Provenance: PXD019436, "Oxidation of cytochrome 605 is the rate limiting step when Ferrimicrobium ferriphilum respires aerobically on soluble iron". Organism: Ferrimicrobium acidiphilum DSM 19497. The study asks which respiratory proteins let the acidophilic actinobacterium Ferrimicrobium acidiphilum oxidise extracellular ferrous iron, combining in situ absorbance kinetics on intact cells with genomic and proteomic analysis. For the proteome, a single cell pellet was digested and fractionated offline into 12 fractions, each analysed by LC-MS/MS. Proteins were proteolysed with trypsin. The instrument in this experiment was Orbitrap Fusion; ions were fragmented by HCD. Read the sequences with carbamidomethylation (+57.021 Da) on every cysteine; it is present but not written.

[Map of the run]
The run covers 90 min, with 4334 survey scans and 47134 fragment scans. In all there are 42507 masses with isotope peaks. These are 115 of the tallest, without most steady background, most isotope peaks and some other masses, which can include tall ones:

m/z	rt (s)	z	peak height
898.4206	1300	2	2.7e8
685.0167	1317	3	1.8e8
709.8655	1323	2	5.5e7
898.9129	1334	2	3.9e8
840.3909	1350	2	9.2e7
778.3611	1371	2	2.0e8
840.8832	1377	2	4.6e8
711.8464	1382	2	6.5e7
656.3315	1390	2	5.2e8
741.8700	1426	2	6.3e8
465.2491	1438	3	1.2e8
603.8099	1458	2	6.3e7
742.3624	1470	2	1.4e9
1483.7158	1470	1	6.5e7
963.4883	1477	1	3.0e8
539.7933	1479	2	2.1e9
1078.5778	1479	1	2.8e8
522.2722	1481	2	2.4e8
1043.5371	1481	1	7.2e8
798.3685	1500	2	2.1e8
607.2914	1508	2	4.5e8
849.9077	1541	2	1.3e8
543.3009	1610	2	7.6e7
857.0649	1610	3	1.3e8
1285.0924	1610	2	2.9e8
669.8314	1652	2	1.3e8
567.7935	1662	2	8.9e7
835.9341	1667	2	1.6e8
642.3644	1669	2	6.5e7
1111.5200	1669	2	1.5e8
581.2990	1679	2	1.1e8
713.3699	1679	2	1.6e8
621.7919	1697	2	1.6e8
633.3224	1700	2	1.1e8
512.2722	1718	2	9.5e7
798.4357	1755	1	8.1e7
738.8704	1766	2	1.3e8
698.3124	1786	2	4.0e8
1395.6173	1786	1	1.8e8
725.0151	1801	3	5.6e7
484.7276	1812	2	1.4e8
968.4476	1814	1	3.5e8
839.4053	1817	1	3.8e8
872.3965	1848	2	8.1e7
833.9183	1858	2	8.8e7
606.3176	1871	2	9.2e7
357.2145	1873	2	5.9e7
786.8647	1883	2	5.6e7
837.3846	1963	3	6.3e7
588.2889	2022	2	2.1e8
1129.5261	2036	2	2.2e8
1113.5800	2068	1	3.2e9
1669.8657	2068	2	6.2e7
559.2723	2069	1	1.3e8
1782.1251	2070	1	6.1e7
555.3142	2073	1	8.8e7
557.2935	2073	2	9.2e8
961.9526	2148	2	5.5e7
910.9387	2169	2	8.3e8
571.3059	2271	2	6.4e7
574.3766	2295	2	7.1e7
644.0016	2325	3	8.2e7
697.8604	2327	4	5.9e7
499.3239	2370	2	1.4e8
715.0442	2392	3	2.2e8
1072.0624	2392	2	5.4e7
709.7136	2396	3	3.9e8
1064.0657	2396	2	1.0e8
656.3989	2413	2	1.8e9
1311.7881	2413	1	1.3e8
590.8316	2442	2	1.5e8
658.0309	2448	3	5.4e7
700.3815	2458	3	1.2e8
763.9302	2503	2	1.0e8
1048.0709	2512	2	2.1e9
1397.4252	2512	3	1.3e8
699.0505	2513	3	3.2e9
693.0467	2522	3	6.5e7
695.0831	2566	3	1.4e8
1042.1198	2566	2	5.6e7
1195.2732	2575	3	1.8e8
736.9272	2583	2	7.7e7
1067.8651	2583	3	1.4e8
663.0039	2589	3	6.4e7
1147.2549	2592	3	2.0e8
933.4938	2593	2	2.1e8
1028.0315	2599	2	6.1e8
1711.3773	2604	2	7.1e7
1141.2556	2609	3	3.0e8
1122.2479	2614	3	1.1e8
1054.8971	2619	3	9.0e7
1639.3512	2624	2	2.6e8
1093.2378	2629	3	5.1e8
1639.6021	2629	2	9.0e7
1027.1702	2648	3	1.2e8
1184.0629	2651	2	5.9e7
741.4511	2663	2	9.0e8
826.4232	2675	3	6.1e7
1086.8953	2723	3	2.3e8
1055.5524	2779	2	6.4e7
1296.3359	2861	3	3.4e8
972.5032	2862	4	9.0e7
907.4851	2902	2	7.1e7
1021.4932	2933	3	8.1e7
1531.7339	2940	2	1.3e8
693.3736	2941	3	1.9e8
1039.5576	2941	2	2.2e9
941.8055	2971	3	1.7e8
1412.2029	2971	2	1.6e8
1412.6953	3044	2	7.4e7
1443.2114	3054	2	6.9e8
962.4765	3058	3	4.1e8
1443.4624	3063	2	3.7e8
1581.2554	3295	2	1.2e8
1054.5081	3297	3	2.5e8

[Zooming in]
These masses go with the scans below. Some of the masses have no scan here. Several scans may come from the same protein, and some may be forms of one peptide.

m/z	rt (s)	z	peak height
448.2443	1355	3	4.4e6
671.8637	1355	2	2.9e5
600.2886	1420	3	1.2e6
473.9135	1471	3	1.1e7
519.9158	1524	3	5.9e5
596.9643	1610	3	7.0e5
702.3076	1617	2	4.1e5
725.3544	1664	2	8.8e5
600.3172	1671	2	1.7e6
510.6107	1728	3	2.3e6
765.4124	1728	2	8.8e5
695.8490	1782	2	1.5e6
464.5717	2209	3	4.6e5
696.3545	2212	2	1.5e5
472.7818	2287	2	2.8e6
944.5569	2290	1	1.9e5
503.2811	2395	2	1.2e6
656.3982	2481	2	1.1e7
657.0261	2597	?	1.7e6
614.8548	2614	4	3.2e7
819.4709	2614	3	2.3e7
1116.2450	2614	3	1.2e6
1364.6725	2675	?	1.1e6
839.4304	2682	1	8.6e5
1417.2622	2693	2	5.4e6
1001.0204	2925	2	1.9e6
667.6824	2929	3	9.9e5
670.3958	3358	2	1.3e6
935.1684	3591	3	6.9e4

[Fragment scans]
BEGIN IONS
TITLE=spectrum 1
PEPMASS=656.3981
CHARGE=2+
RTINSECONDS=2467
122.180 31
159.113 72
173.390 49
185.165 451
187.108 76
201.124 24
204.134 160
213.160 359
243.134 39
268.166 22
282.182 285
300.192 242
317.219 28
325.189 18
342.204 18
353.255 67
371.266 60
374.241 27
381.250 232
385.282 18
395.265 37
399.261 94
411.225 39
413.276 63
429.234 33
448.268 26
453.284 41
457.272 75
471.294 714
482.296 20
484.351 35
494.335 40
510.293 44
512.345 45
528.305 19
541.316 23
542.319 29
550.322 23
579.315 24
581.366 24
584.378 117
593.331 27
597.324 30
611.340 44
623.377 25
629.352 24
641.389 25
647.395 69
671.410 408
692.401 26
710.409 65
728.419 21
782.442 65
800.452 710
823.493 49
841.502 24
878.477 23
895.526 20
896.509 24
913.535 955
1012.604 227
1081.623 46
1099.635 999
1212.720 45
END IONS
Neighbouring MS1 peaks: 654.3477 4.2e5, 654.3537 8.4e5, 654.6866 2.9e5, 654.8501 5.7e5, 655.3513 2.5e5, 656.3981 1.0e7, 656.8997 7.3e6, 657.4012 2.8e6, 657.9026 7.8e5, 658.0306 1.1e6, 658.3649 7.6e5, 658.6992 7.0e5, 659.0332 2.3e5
Annotation:
204.134 y2
317.219 y3
374.241 y4
471.294 y5
584.378 y6
671.410 y7
800.452 y8
913.535 y9
457.272 y9^2+
1012.604 y10
1099.635 y11
550.322 y11^2+
1212.720 y12
213.160 b2
300.192 b3
399.261 b4
512.345 b5
641.389 b6
728.419 b7
841.502 b8
187.108 y2-NH3
782.442 y8-H2O
895.526 y9-H2O
896.509 y9-NH3
448.268 y9-H2O^2+
1081.623 y11-H2O
541.316 y11-H2O^2+
282.182 b3-H2O
381.250 b4-H2O
494.335 b5-H2O
623.377 b6-H2O
710.409 b7-H2O
823.493 b8-H2O
185.165 a2
371.266 a4
484.351 a5
647.395 prec-H2O^2+
201.124 int(LS)
243.134 int(LE)
268.166 int(LPG)
325.189 int(PGIG)
342.204 int(VLE)
413.276 int(LSVL)
429.234 int(SVLE)
Peptide matches:
1. VLSVLESLPGIGK	confident
From: Integration host factor-like helix-two turn-helix domain-containing protein (FEAC_19520, A0A0D8FVS0)

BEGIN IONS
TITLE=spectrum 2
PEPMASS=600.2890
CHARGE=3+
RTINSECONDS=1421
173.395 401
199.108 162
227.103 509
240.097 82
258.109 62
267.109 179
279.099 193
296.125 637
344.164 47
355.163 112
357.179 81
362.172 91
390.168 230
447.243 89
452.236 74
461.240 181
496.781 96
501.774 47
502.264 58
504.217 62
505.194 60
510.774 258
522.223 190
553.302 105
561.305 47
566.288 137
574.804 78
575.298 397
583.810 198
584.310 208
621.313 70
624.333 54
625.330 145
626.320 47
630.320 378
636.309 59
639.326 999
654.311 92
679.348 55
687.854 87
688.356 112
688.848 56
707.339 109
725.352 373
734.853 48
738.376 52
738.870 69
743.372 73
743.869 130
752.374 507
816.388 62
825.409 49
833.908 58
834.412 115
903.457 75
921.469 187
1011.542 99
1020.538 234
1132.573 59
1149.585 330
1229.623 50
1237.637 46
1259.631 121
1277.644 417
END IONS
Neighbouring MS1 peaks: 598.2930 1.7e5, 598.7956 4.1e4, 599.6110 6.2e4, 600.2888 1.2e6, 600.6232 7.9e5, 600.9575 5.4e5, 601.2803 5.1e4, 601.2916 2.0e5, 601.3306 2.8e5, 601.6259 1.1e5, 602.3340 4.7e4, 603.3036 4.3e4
Annotation:
296.125 y2
522.223 y4
267.109 b2
654.311 b5
725.352 b6
921.469 b8
461.240 b8^2+
1020.538 b9
510.774 b9^2+
1149.585 b10
575.298 b10^2+
1277.644 b11
639.326 b11^2+
687.854 b12^2+
752.374 b13^2+
833.908 b14^2+
279.099 y2-NH3
504.217 y4-H2O
505.194 y4-NH3
636.309 b5-H2O
707.339 b6-H2O
903.457 b8-H2O
452.236 b8-H2O^2+
501.774 b9-H2O^2+
566.288 b10-H2O^2+
1259.631 b11-H2O
630.320 b11-H2O^2+
679.348 b12-NH3^2+
743.372 b13-H2O^2+
743.869 b13-NH3^2+
626.320 a5
199.108 int(PE-CO)
227.103 int(PE)
240.097 int(EQ-H2O)
258.109 int(EQ)
355.163 int(EQP)
357.179 int(VEQ)
390.168 int(PEY)
553.302 int(PVVEQ)
688.356 b12^2+ iso1
834.412 b14^2+ iso1
Peptide matches:
1. EHHLHAPVVEQPEYN	confident
From: L-glyceraldehyde 3-phosphate reductase (gpr1, A0A0D8FWV0)

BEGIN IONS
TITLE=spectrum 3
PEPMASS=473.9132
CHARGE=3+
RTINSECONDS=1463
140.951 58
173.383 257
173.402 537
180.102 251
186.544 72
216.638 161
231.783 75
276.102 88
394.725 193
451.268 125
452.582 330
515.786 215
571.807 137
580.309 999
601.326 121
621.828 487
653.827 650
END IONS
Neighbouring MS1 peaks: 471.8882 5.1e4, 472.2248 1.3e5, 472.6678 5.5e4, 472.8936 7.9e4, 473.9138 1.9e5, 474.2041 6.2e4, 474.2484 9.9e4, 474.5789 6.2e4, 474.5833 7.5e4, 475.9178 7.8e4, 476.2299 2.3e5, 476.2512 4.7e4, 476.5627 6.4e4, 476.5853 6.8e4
Annotation:
216.638 y3^2+
394.725 y7^2+
451.268 y8^2+
515.786 y9^2+
580.309 y10^2+
653.827 y11^2+
621.828 y11-CH4SO^2+
452.582 prec-CH4SO^3+
Peptide matches:
1. IM[Oxidation]EEIGIADTRR	confident
From: Integration host factor-like helix-two turn-helix domain-containing protein (FEAC_19520, A0A0D8FVS0)

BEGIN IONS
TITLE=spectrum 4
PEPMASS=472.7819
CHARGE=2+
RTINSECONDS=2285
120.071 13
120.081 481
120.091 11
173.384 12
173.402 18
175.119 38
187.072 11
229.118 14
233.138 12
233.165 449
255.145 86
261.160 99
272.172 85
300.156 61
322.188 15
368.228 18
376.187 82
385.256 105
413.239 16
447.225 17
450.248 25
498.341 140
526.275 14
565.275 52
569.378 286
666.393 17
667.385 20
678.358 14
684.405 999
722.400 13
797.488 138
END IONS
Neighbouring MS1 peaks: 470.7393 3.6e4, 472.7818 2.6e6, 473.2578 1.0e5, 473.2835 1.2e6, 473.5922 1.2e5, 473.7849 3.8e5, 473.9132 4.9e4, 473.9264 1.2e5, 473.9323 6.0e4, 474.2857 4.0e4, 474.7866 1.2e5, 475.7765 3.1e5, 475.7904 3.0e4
Annotation:
175.119 y1
272.172 y2
385.256 y3
498.341 y4
569.378 y5
684.405 y6
797.488 y7
261.160 b2
376.187 b3
447.225 b4
255.145 y2-NH3
368.228 y3-NH3
666.393 y6-H2O
233.165 a2
187.072 int(DA)
229.118 int(LD)
300.156 int(LDA)
413.239 int(LDAL)
120.081 F immonium
Peptide matches:
1. FLDALLPR	confident
From: Trans-aconitate 2-methyltransferase (tam, A0A0D8FTQ6)

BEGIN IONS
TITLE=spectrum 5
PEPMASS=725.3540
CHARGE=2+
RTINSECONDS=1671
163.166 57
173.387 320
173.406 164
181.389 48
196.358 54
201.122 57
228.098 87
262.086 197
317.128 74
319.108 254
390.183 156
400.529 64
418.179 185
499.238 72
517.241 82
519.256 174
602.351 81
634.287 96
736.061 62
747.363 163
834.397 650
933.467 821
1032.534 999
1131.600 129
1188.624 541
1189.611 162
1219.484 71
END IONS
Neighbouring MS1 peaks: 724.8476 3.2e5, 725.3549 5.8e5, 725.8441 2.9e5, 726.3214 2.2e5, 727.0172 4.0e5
Annotation:
519.256 y4
634.287 y5
747.363 y6
834.397 y7
933.467 y8
1032.534 y9
1131.600 y10
1188.624 y11
262.086 b2
319.108 b3
418.179 b4
517.241 b5
499.238 b5-H2O
390.183 a4
317.128 int(CGV)
Peptide matches:
1. TCGVVVSLDEQSR	confident
From: S-adenosylmethionine synthase (metK, A0A0D8FST6)

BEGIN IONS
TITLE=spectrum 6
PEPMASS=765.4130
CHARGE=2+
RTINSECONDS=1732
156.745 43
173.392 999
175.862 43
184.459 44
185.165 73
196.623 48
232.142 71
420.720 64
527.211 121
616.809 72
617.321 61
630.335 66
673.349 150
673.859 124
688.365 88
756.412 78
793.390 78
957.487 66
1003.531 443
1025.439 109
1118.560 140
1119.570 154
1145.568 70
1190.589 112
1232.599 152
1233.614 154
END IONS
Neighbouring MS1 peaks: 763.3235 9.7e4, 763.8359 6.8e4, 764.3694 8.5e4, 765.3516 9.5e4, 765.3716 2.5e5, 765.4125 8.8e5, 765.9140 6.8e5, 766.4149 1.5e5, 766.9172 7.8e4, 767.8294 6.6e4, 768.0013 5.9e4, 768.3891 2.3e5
Annotation:
232.142 y2
688.365 y6
1145.568 y10
1232.599 y11
616.809 y11^2+
673.349 y12^2+
957.487 b9
756.412 prec-H2O^2+
Peptide matches:
1. ALLSEAEKDEIVGR	fairly confident
From: Integration host factor-like helix-two turn-helix domain-containing protein (FEAC_19520, A0A0D8FVS0)

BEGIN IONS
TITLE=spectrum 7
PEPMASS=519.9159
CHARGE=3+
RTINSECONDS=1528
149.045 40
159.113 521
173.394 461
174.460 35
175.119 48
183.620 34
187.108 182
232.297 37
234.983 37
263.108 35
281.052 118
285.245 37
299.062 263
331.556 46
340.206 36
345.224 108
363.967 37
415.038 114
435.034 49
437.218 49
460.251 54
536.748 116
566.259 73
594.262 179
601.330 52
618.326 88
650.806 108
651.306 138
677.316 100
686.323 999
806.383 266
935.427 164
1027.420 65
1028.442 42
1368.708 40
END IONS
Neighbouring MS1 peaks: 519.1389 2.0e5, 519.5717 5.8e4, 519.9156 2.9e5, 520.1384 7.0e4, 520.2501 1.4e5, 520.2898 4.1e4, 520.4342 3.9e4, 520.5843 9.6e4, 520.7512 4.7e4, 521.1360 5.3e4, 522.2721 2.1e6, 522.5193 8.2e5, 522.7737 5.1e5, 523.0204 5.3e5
Annotation:
175.119 y1
345.224 y3
460.251 y4
618.326 y6
806.383 y8
935.427 y9
536.748 y10^2+
594.262 y11^2+
650.806 y12^2+
686.323 y13^2+
187.108 b2
677.316 y13-H2O^2+
159.113 a2
437.218 int(AIDH)
651.306 y12^2+ iso1
Peptide matches:
1. SVAIDHEGMSADGLR	confident
From: HTH-type transcriptional regulatory protein GabR (gabR, A0A0D8FXC1)

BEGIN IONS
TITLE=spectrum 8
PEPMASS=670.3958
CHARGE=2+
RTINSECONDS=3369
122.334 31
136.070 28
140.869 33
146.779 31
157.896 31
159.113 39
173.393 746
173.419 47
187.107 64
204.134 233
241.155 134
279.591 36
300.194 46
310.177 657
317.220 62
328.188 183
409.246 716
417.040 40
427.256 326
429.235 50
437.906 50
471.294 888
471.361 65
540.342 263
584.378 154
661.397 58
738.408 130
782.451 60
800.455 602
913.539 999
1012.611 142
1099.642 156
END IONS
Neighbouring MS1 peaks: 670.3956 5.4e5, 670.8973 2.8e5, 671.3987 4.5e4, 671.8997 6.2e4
Relative to scan 1, the neutral mass is about 28.00 Da heavier. The peaks in common include that scan's y2, y3, y5, y6, y8, y9, y10 and y11. Shifted by that mass: scan 1's b2 to 241.155, b3 to 328.188, b4 to 427.256, b5 to 540.342.
Annotation:
204.134 y2
317.220 y3
471.294 y5
584.378 y6
800.455 y8
913.539 y9
1012.611 y10
1099.642 y11
241.155 b2
328.188 b3
427.256 b4
540.342 b5
187.107 y2-NH3
782.451 y8-H2O
310.177 b3-H2O
409.246 b4-H2O
738.408 b7-H2O
300.194 a3
661.397 prec-H2O^2+
429.235 int(SVLE)
Peptide matches:
1. [Formyl]-VLSVLESLPGIGK	fairly confident
From: Integration host factor-like helix-two turn-helix domain-containing protein (FEAC_19520, A0A0D8FVS0)

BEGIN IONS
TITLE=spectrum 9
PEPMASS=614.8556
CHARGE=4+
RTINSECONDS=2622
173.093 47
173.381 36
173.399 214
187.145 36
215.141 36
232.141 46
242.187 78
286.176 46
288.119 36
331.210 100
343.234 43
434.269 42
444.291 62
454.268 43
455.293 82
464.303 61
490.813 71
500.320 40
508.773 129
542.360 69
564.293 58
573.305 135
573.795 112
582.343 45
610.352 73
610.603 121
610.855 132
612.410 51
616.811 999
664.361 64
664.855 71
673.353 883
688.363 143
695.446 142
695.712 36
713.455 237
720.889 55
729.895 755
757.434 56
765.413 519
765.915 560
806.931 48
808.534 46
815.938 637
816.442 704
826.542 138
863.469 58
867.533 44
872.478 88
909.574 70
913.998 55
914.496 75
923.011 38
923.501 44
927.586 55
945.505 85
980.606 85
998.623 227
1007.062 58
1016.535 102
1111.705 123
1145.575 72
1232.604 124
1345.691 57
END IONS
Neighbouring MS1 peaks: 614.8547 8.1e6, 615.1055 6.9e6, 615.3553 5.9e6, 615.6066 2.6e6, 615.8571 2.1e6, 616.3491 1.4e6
Relative to scan 6, this peptide measures about 926.58 Da heavier. Shared peaks include scan 6's y2, y6, y10, y11, y11^2+ and y12^2+.
Annotation:
232.141 y2
331.210 y3
444.291 y4
688.363 y6
945.505 y8
1016.535 y9
508.773 y9^2+
1145.575 y10
1232.604 y11
616.811 y11^2+
1345.691 y12
673.353 y12^2+
729.895 y13^2+
765.413 y14^2+
815.938 y15^2+
872.478 y16^2+
923.011 y17^2+
242.187 b2
612.410 b6
713.455 b7
826.542 b8
927.586 b9
464.303 b9^2+
998.623 b10
1111.705 b11
1007.062 b19^2+
564.293 y10-H2O^2+
720.889 y13-H2O^2+
806.931 y15-H2O^2+
863.469 y16-H2O^2+
913.998 y17-H2O^2+
914.496 y17-NH3^2+
695.446 b7-H2O
808.534 b8-H2O
909.574 b9-H2O
455.293 b9-H2O^2+
980.606 b10-H2O
490.813 b10-H2O^2+
610.352 prec-H2O^4+
610.603 prec-NH3^4+
173.093 int(TA)
187.145 int(LT-CO)
215.141 int(LT)
286.176 int(LTA)
288.119 int(SEA)
610.855 prec-NH3^4+ iso1
765.915 y14^2+ iso1
816.442 y15^2+ iso1
Peptide matches:
1. LKLGSLTLTALLSEAEKDEIVGR	confident
From: Integration host factor-like helix-two turn-helix domain-containing protein (FEAC_19520, A0A0D8FVS0)

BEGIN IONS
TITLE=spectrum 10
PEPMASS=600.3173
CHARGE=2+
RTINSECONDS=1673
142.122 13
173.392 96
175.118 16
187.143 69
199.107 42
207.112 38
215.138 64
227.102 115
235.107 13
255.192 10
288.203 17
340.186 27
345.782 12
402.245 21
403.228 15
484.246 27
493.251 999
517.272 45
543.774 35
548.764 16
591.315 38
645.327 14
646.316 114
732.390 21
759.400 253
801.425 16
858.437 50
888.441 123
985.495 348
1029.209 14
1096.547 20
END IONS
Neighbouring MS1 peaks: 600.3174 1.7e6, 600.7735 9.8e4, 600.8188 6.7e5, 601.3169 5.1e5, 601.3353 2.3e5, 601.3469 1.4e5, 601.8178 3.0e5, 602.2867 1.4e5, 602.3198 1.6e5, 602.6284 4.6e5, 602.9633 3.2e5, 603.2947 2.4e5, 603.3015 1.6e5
Annotation:
175.118 y1
288.203 y2
402.245 y3
517.272 y4
646.316 y5
759.400 y6
888.441 y7
985.495 y8
493.251 y8^2+
543.774 y9^2+
215.138 b2
484.246 y8-H2O^2+
187.143 a2
591.315 prec-H2O^2+
199.107 int(TP)
227.102 int(PE)
340.186 int(PEI)
Peptide matches:
1. LTPEIQ[Deamidated]DNIR	confident
From: L-glyceraldehyde 3-phosphate reductase (gpr1, A0A0D8FWV0)

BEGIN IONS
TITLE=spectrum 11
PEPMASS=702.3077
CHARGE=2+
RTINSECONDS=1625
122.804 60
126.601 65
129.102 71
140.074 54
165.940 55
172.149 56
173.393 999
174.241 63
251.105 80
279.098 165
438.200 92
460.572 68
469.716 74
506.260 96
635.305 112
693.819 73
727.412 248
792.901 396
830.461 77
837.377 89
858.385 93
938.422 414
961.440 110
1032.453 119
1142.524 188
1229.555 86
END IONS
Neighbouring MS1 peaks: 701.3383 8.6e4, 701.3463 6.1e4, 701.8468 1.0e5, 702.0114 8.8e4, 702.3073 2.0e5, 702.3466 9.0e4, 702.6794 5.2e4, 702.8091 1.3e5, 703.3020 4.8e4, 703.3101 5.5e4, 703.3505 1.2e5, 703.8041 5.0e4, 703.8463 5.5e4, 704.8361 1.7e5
Annotation:
506.260 y4
635.305 y5
837.377 y6
938.422 y7
469.716 y7^2+
1142.524 y9
1229.555 y10
Peptide matches:
1. SSSGFTW[Oxidation]EETTR	fairly confident
From: S-adenosylmethionine synthase (metK, A0A0D8FST6)

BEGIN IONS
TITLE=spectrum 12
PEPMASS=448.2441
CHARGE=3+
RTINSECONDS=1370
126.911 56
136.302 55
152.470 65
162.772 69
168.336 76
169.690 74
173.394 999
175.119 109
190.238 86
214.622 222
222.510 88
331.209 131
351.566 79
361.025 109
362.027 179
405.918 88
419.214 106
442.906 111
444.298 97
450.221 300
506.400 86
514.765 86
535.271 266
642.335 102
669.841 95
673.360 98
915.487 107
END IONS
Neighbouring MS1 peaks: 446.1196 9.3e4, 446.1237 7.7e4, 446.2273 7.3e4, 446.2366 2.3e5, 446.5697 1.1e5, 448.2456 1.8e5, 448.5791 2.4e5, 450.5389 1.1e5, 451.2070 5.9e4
Annotation:
175.119 y1
331.209 y3
444.298 y4
673.360 y6
915.487 y8
214.622 b3^2+
450.221 b7^2+
535.271 b9^2+
Peptide matches:
1. RRDELNDLGVR	confident
From: Isoprenyl transferase (FEAC_22620, A0A0D8FRS3)

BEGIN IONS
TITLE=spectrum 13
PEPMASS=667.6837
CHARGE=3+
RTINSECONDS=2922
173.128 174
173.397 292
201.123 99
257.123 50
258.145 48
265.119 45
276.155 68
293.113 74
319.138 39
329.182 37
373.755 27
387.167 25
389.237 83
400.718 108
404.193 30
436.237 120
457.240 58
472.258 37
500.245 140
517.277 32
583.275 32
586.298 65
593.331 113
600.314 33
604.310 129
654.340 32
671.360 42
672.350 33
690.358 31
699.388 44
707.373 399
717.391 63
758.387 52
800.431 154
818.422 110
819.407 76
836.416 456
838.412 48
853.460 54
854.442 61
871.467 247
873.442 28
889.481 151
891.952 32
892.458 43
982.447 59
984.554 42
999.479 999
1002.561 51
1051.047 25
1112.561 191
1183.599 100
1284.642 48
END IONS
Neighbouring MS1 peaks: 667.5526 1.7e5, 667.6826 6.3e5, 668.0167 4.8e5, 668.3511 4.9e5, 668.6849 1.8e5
Annotation:
276.155 y2
389.237 y3
593.331 y5
707.373 y6
836.416 y7
999.479 y8
500.245 y8^2+
1112.561 y9
1183.599 y10
1284.642 y11
201.123 b2
329.182 b3
457.240 b4
604.310 b5
717.391 b6
889.481 b8
1002.561 b9
258.145 y2-H2O
982.447 y8-NH3
891.952 y15-H2O^2+
892.458 y15-NH3^2+
586.298 b5-H2O
699.388 b6-H2O
800.431 b7-H2O
871.467 b8-H2O
984.554 b9-H2O
173.128 a2
257.123 int(QQ)
265.119 int(YE-CO)
293.113 int(YE)
319.138 int(NGF)
404.193 int(QQF)
517.277 int(QQFL)
Peptide matches:
1. TVQQFLTAIYENGFIEK	confident
From: Methionine--tRNA ligase (metG, A0A0D8FYT4)

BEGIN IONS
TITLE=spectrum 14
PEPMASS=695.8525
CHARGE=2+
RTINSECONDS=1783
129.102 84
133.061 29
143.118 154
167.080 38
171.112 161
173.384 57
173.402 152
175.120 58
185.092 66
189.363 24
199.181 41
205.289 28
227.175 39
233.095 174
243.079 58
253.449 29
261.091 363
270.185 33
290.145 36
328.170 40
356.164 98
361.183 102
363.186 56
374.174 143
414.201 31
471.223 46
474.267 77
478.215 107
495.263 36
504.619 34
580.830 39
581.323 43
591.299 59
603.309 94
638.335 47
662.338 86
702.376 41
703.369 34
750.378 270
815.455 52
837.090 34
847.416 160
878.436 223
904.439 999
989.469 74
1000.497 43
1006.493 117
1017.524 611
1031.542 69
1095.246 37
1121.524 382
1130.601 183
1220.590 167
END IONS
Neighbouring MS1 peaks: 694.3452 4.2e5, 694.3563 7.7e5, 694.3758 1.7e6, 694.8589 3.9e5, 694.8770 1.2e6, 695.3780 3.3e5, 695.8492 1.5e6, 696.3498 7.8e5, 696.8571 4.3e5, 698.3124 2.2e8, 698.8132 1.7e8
Annotation:
175.120 y1
290.145 y2
361.183 y3
474.267 y4
603.309 y5
750.378 y6
878.436 y7
1006.493 y8
1121.524 y9
1220.590 y10
171.112 b2
270.185 b3
989.469 y8-NH3
143.118 a2
471.223 int(VDQQ)
Peptide matches:
1. AVVDQQFEIADR	confident
From: fructose-bisphosphate aldolase (fda1, A0A0D8FXD3)

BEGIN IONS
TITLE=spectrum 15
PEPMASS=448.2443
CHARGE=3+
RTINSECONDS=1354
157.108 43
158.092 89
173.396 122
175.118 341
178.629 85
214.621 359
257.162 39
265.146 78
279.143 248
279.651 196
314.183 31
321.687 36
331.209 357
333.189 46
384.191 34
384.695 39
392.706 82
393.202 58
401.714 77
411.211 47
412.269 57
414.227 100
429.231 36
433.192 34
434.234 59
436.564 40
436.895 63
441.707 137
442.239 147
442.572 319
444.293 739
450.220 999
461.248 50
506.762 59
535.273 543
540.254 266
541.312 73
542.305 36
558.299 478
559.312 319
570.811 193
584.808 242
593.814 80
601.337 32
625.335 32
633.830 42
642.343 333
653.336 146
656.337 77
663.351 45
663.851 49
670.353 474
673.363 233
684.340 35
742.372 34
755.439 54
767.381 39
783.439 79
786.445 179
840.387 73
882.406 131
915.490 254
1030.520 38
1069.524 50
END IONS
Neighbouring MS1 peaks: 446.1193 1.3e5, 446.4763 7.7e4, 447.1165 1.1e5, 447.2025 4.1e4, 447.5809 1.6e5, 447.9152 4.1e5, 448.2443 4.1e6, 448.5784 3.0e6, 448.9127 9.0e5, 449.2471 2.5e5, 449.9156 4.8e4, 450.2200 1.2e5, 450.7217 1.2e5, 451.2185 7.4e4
The same precursor as scan 12 and at about the same time. Recurring here: that scan's b3^2+, b7^2+, b9^2+, y1, y3, y4, y6 and y8.
Annotation:
175.118 y1
331.209 y3
444.293 y4
673.363 y6
786.445 y7
915.490 y8
1030.520 y9
593.814 y10^2+
157.108 b2^2+
214.621 b3^2+
279.143 b4^2+
392.706 b6^2+
450.220 b7^2+
506.762 b8^2+
535.273 b9^2+
584.808 b10^2+
158.092 y1-NH3
257.162 y2-NH3
314.183 y3-NH3
541.312 y5-H2O
656.337 y6-NH3
411.211 b3-NH3
540.254 b4-NH3
653.336 b5-NH3
767.381 b6-NH3
384.191 b6-NH3^2+
882.406 b7-NH3
441.707 b7-NH3^2+
442.239 prec-H2O^3+
442.572 prec-NH3^3+
Peptide matches:
1. RRDELNDLGVR	confident
From: Isoprenyl transferase (FEAC_22620, A0A0D8FRS3)

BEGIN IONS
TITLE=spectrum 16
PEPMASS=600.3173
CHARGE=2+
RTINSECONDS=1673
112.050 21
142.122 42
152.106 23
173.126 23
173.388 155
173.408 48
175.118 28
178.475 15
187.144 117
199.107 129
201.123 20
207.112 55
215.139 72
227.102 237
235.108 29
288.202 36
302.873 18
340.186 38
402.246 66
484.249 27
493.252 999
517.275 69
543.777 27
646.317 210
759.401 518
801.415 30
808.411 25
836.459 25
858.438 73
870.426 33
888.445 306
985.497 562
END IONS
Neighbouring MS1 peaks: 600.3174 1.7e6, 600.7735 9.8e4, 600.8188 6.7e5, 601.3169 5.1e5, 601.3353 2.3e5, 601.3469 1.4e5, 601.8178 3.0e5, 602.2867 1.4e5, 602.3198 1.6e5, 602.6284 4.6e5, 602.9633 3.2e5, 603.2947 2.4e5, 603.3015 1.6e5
The same precursor as scan 10 and at about the same time. Recurring here: scan 10's y3, y4, y5, y6, y7, y8, y8^2+ and y9^2+.
Annotation:
175.118 y1
288.202 y2
402.246 y3
517.275 y4
646.317 y5
759.401 y6
888.445 y7
985.497 y8
493.252 y8^2+
543.777 y9^2+
215.139 b2
870.426 y7-H2O
484.249 y8-H2O^2+
187.144 a2
199.107 int(TP)
227.102 int(PE)
340.186 int(PEI)
Peptide matches:
1. LTPEIQ[Deamidated]DNIR	confident
From: L-glyceraldehyde 3-phosphate reductase (gpr1, A0A0D8FWV0)

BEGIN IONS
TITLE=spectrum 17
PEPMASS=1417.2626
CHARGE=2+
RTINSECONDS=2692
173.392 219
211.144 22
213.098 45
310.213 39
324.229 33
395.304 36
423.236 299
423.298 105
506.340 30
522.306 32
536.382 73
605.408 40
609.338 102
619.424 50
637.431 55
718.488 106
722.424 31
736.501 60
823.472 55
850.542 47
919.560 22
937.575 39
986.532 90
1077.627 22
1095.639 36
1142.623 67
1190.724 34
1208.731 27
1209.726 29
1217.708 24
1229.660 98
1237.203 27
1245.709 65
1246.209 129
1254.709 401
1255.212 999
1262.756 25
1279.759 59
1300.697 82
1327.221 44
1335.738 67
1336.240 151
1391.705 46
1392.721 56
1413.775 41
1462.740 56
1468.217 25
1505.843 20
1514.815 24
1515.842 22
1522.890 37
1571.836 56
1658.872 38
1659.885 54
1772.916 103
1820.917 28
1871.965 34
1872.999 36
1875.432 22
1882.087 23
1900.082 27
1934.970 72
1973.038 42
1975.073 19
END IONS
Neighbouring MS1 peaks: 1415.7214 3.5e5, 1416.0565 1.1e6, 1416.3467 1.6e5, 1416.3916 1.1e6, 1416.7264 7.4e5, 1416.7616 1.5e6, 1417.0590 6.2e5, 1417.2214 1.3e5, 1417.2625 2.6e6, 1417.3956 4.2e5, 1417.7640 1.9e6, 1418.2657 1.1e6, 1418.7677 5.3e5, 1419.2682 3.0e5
Annotation: none
Peptide matches: not identified

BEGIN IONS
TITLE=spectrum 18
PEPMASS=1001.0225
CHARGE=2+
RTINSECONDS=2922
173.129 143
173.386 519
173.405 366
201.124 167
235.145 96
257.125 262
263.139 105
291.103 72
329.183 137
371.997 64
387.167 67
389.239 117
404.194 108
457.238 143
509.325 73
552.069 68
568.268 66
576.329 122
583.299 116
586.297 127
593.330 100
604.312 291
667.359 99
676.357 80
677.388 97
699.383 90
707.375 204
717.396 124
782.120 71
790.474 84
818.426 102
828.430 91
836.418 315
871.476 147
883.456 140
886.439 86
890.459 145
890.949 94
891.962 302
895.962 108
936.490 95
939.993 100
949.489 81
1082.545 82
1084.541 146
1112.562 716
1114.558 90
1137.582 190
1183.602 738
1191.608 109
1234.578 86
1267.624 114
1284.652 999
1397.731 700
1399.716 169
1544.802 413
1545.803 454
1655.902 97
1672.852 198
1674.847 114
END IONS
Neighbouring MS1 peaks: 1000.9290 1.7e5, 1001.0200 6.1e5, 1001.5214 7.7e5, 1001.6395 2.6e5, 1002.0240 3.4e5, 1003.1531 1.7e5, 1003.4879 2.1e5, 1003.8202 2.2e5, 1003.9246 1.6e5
The same neutral mass as scan 13, at another charge and at about the same time. The peaks in common include scan 13's b6, y3, y5, y6, y7, y9, y10 and y11.
Annotation:
389.239 y3
593.330 y5
707.375 y6
836.418 y7
1112.562 y9
1183.602 y10
1284.652 y11
1397.731 y12
1544.802 y13
1672.852 y14
201.124 b2
329.183 b3
457.238 b4
604.312 b5
717.396 b6
583.299 y10-H2O^2+
1267.624 y11-NH3
828.430 y14-NH3^2+
891.962 y15-H2O^2+
586.297 b5-H2O
871.476 b8-H2O
173.129 a2
257.125 int(QQ)
404.194 int(QQF)
1545.803 y13 iso1
Peptide matches:
1. TVQQFLTAIYENGFIEK	confident
From: Methionine--tRNA ligase (metG, A0A0D8FYT4)

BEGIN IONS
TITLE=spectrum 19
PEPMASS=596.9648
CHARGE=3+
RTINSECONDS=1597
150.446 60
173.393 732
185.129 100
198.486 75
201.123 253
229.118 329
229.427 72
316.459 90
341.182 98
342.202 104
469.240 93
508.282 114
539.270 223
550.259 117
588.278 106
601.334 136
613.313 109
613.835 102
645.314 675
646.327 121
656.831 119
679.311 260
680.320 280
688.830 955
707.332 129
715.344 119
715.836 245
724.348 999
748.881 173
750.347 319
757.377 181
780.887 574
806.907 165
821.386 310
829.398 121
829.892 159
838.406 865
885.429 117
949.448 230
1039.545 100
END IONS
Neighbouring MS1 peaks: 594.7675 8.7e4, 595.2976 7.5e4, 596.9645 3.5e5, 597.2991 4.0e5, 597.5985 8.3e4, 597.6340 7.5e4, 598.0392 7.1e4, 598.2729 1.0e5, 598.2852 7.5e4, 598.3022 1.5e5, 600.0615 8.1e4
Annotation:
550.259 y4
679.311 y5
750.347 y6
821.386 y7
949.448 y8
539.270 y9^2+
645.314 y11^2+
688.830 y12^2+
724.348 y13^2+
780.887 y14^2+
838.406 y15^2+
229.118 b2
342.202 b3
1039.545 b10
588.278 y10-NH3^2+
613.313 y11-CH4SO^2+
656.831 y12-CH4SO^2+
680.320 y12-NH3^2+
715.344 y13-H2O^2+
715.836 y13-NH3^2+
829.398 y15-H2O^2+
829.892 y15-NH3^2+
201.123 a2
185.129 int(IA)
341.182 int(PDK)
469.240 int(PDKQ)
Peptide matches:
1. IDIASPDKQAAEDM[Oxidation]LR	confident
From: fructose-bisphosphate aldolase (fda1, A0A0D8FXD3)

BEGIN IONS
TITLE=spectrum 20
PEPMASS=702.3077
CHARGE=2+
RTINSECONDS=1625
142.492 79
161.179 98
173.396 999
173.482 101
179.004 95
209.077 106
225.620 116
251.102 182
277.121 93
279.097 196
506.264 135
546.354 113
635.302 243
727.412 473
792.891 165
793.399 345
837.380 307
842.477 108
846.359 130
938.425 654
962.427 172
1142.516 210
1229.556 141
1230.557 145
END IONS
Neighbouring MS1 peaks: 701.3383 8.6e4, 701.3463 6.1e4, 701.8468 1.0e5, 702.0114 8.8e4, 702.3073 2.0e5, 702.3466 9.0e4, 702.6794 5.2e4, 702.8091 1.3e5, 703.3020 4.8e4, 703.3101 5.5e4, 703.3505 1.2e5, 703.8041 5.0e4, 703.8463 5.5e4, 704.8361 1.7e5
The same precursor as scan 11 and at about the same time. Shared peaks include that scan's y4, y5, y6, y7, y9 and y10.
Annotation:
506.264 y4
635.302 y5
837.380 y6
938.425 y7
1142.516 y9
1229.556 y10
1230.557 y10 iso1
Peptide matches:
1. SSSGFTW[Oxidation]EETTR	fairly confident
From: S-adenosylmethionine synthase (metK, A0A0D8FST6)

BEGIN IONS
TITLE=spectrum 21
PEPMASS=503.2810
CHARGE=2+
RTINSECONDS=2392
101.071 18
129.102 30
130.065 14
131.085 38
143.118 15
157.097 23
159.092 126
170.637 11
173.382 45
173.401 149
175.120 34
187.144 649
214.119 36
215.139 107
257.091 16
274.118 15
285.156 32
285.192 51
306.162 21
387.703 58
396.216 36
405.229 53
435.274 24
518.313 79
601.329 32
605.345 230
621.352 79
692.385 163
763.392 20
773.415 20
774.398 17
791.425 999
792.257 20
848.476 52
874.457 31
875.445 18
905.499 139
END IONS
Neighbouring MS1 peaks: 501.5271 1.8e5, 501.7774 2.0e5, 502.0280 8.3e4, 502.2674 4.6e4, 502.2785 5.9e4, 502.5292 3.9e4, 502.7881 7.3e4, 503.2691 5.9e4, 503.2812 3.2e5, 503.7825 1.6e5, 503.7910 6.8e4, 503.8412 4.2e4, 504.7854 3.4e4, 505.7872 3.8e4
Annotation:
175.120 y1
306.162 y2
405.229 y3
518.313 y4
605.345 y5
791.425 y6
396.216 y6^2+
215.139 b2
601.329 b5
773.415 y6-H2O
774.398 y6-NH3
387.703 y6-NH3^2+
187.144 a2
274.118 int(WS)
159.092 W immonium
Peptide matches:
1. TIWSLVMR	confident
From: Transport permease protein (yadH, A0A0D8FVH8)

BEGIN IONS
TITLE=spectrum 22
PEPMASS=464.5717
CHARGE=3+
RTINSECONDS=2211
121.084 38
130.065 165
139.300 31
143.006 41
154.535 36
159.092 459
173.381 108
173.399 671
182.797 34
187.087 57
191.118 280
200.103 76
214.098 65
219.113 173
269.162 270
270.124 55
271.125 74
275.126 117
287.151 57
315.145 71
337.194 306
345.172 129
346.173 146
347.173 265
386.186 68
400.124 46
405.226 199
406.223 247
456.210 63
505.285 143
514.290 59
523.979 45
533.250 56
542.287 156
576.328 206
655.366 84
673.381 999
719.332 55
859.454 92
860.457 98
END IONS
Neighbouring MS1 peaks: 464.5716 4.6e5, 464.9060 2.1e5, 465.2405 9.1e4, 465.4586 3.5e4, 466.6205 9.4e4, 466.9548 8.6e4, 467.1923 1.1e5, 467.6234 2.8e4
Annotation:
269.162 y2
406.223 y3
505.285 y4
576.328 y5
673.381 y6
337.194 y6^2+
859.454 y7
219.113 b2
347.173 b3
533.250 b4
719.332 b5
191.118 a2
200.103 int(AQ)
275.126 int(HH)
287.151 int(QW-CO)
315.145 int(QW)
386.186 int(AQW)
405.226 int(PAVH)
542.287 int(PAVHH)
159.092 W immonium
860.457 y7 iso1
Peptide matches:
1. FAQWWPAVHHL	confident
From: Methionine--tRNA ligase (metG, A0A0D8FYT4)

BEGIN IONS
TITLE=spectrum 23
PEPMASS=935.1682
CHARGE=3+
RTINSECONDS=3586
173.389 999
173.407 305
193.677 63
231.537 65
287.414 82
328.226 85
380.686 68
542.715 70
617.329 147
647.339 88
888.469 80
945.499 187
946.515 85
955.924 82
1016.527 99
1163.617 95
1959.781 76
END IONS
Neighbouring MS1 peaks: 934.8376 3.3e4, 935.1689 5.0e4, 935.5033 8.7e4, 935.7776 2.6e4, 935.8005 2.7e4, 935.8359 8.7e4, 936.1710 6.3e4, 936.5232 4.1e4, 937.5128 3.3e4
Annotation:
647.339 y7
888.469 y10
945.499 y11
1016.527 y12
1163.617 y13
617.329 b6
Peptide matches:
1. GEIFGLPSVVISIEQAFAGGAIGEVSGAK	tentative
From: Malonyl-S-ACP:biotin-protein carboxyltransferase MADC (madC, A0A0D8FTA5), if the peptide is right

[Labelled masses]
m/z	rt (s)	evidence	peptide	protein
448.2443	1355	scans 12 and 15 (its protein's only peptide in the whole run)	RRDELNDLGVR	Isoprenyl transferase (A0A0D8FRS3) (rests on one peptide)
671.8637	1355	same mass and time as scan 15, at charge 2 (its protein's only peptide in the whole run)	RRDELNDLGVR	Isoprenyl transferase (A0A0D8FRS3) (rests on one peptide)
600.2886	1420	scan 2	EHHLHAPVVEQPEYN	gpr1
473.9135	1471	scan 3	IM[Oxidation]EEIGIADTRR	Integration host factor-like helix-two turn-helix domain-containing protein (A0A0D8FVS0)
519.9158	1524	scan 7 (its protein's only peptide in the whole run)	SVAIDHEGMSADGLR	gabR (rests on one peptide)
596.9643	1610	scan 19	IDIASPDKQAAEDM[Oxidation]LR	fda1
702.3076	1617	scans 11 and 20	SSSGFTW[Oxidation]EETTR	metK
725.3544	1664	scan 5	TCGVVVSLDEQSR	metK
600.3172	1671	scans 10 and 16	LTPEIQ[Deamidated]DNIR	gpr1
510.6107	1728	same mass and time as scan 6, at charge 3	ALLSEAEKDEIVGR	Integration host factor-like helix-two turn-helix domain-containing protein (A0A0D8FVS0)
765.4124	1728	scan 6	ALLSEAEKDEIVGR	Integration host factor-like helix-two turn-helix domain-containing protein (A0A0D8FVS0)
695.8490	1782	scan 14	AVVDQQFEIADR	fda1
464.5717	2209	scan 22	FAQWWPAVHHL	metG
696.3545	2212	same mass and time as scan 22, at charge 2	FAQWWPAVHHL	metG
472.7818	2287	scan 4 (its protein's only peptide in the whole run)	FLDALLPR	tam (rests on one peptide)
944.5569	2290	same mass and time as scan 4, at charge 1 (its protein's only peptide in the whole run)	FLDALLPR	tam (rests on one peptide)
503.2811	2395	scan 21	TIWSLVMR	yadH
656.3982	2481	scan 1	VLSVLESLPGIGK	Integration host factor-like helix-two turn-helix domain-containing protein (A0A0D8FVS0)
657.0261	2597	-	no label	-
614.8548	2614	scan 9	LKLGSLTLTALLSEAEKDEIVGR	Integration host factor-like helix-two turn-helix domain-containing protein (A0A0D8FVS0)
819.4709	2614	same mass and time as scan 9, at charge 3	LKLGSLTLTALLSEAEKDEIVGR	Integration host factor-like helix-two turn-helix domain-containing protein (A0A0D8FVS0)
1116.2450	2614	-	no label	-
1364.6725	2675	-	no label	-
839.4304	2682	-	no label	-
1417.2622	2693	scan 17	no label	-
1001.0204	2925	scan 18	TVQQFLTAIYENGFIEK	metG
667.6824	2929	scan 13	TVQQFLTAIYENGFIEK	metG
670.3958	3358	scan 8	[Formyl]-VLSVLESLPGIGK	Integration host factor-like helix-two turn-helix domain-containing protein (A0A0D8FVS0)
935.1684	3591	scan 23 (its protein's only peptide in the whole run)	GEIFGLPSVVISIEQAFAGGAIGEVSGAK (uncertain)	madC, if the peptide is right (rests on one peptide)

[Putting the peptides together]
- Scans 1, 3, 6, 8 and 9: 4 peptides of Integration host factor-like helix-two turn-helix domain-containing protein (FEAC_19520, A0A0D8FVS0). These scans cover residues 33-55, 58-70 and 76-87 of its 106 residues.
- Scans 2, 10 and 16: 2 peptides of L-glyceraldehyde 3-phosphate reductase (gpr1, A0A0D8FWV0). These scans cover residues 170-184 and 306-315 of its 321 residues.
- Scans 5, 11 and 20: 2 peptides of S-adenosylmethionine synthase (metK, A0A0D8FST6). These scans cover residues 89-101 and 374-385 of its 395 residues.
- Scans 13, 18 and 22: 2 peptides of Methionine--tRNA ligase (metG, A0A0D8FYT4). These scans cover residues 102-118 and 245-255 of its 498 residues.
- Scans 14 and 19: 2 peptides of fructose-bisphosphate aldolase (fda1, A0A0D8FXD3). These scans cover residues 154-165 and 179-194 of its 295 residues.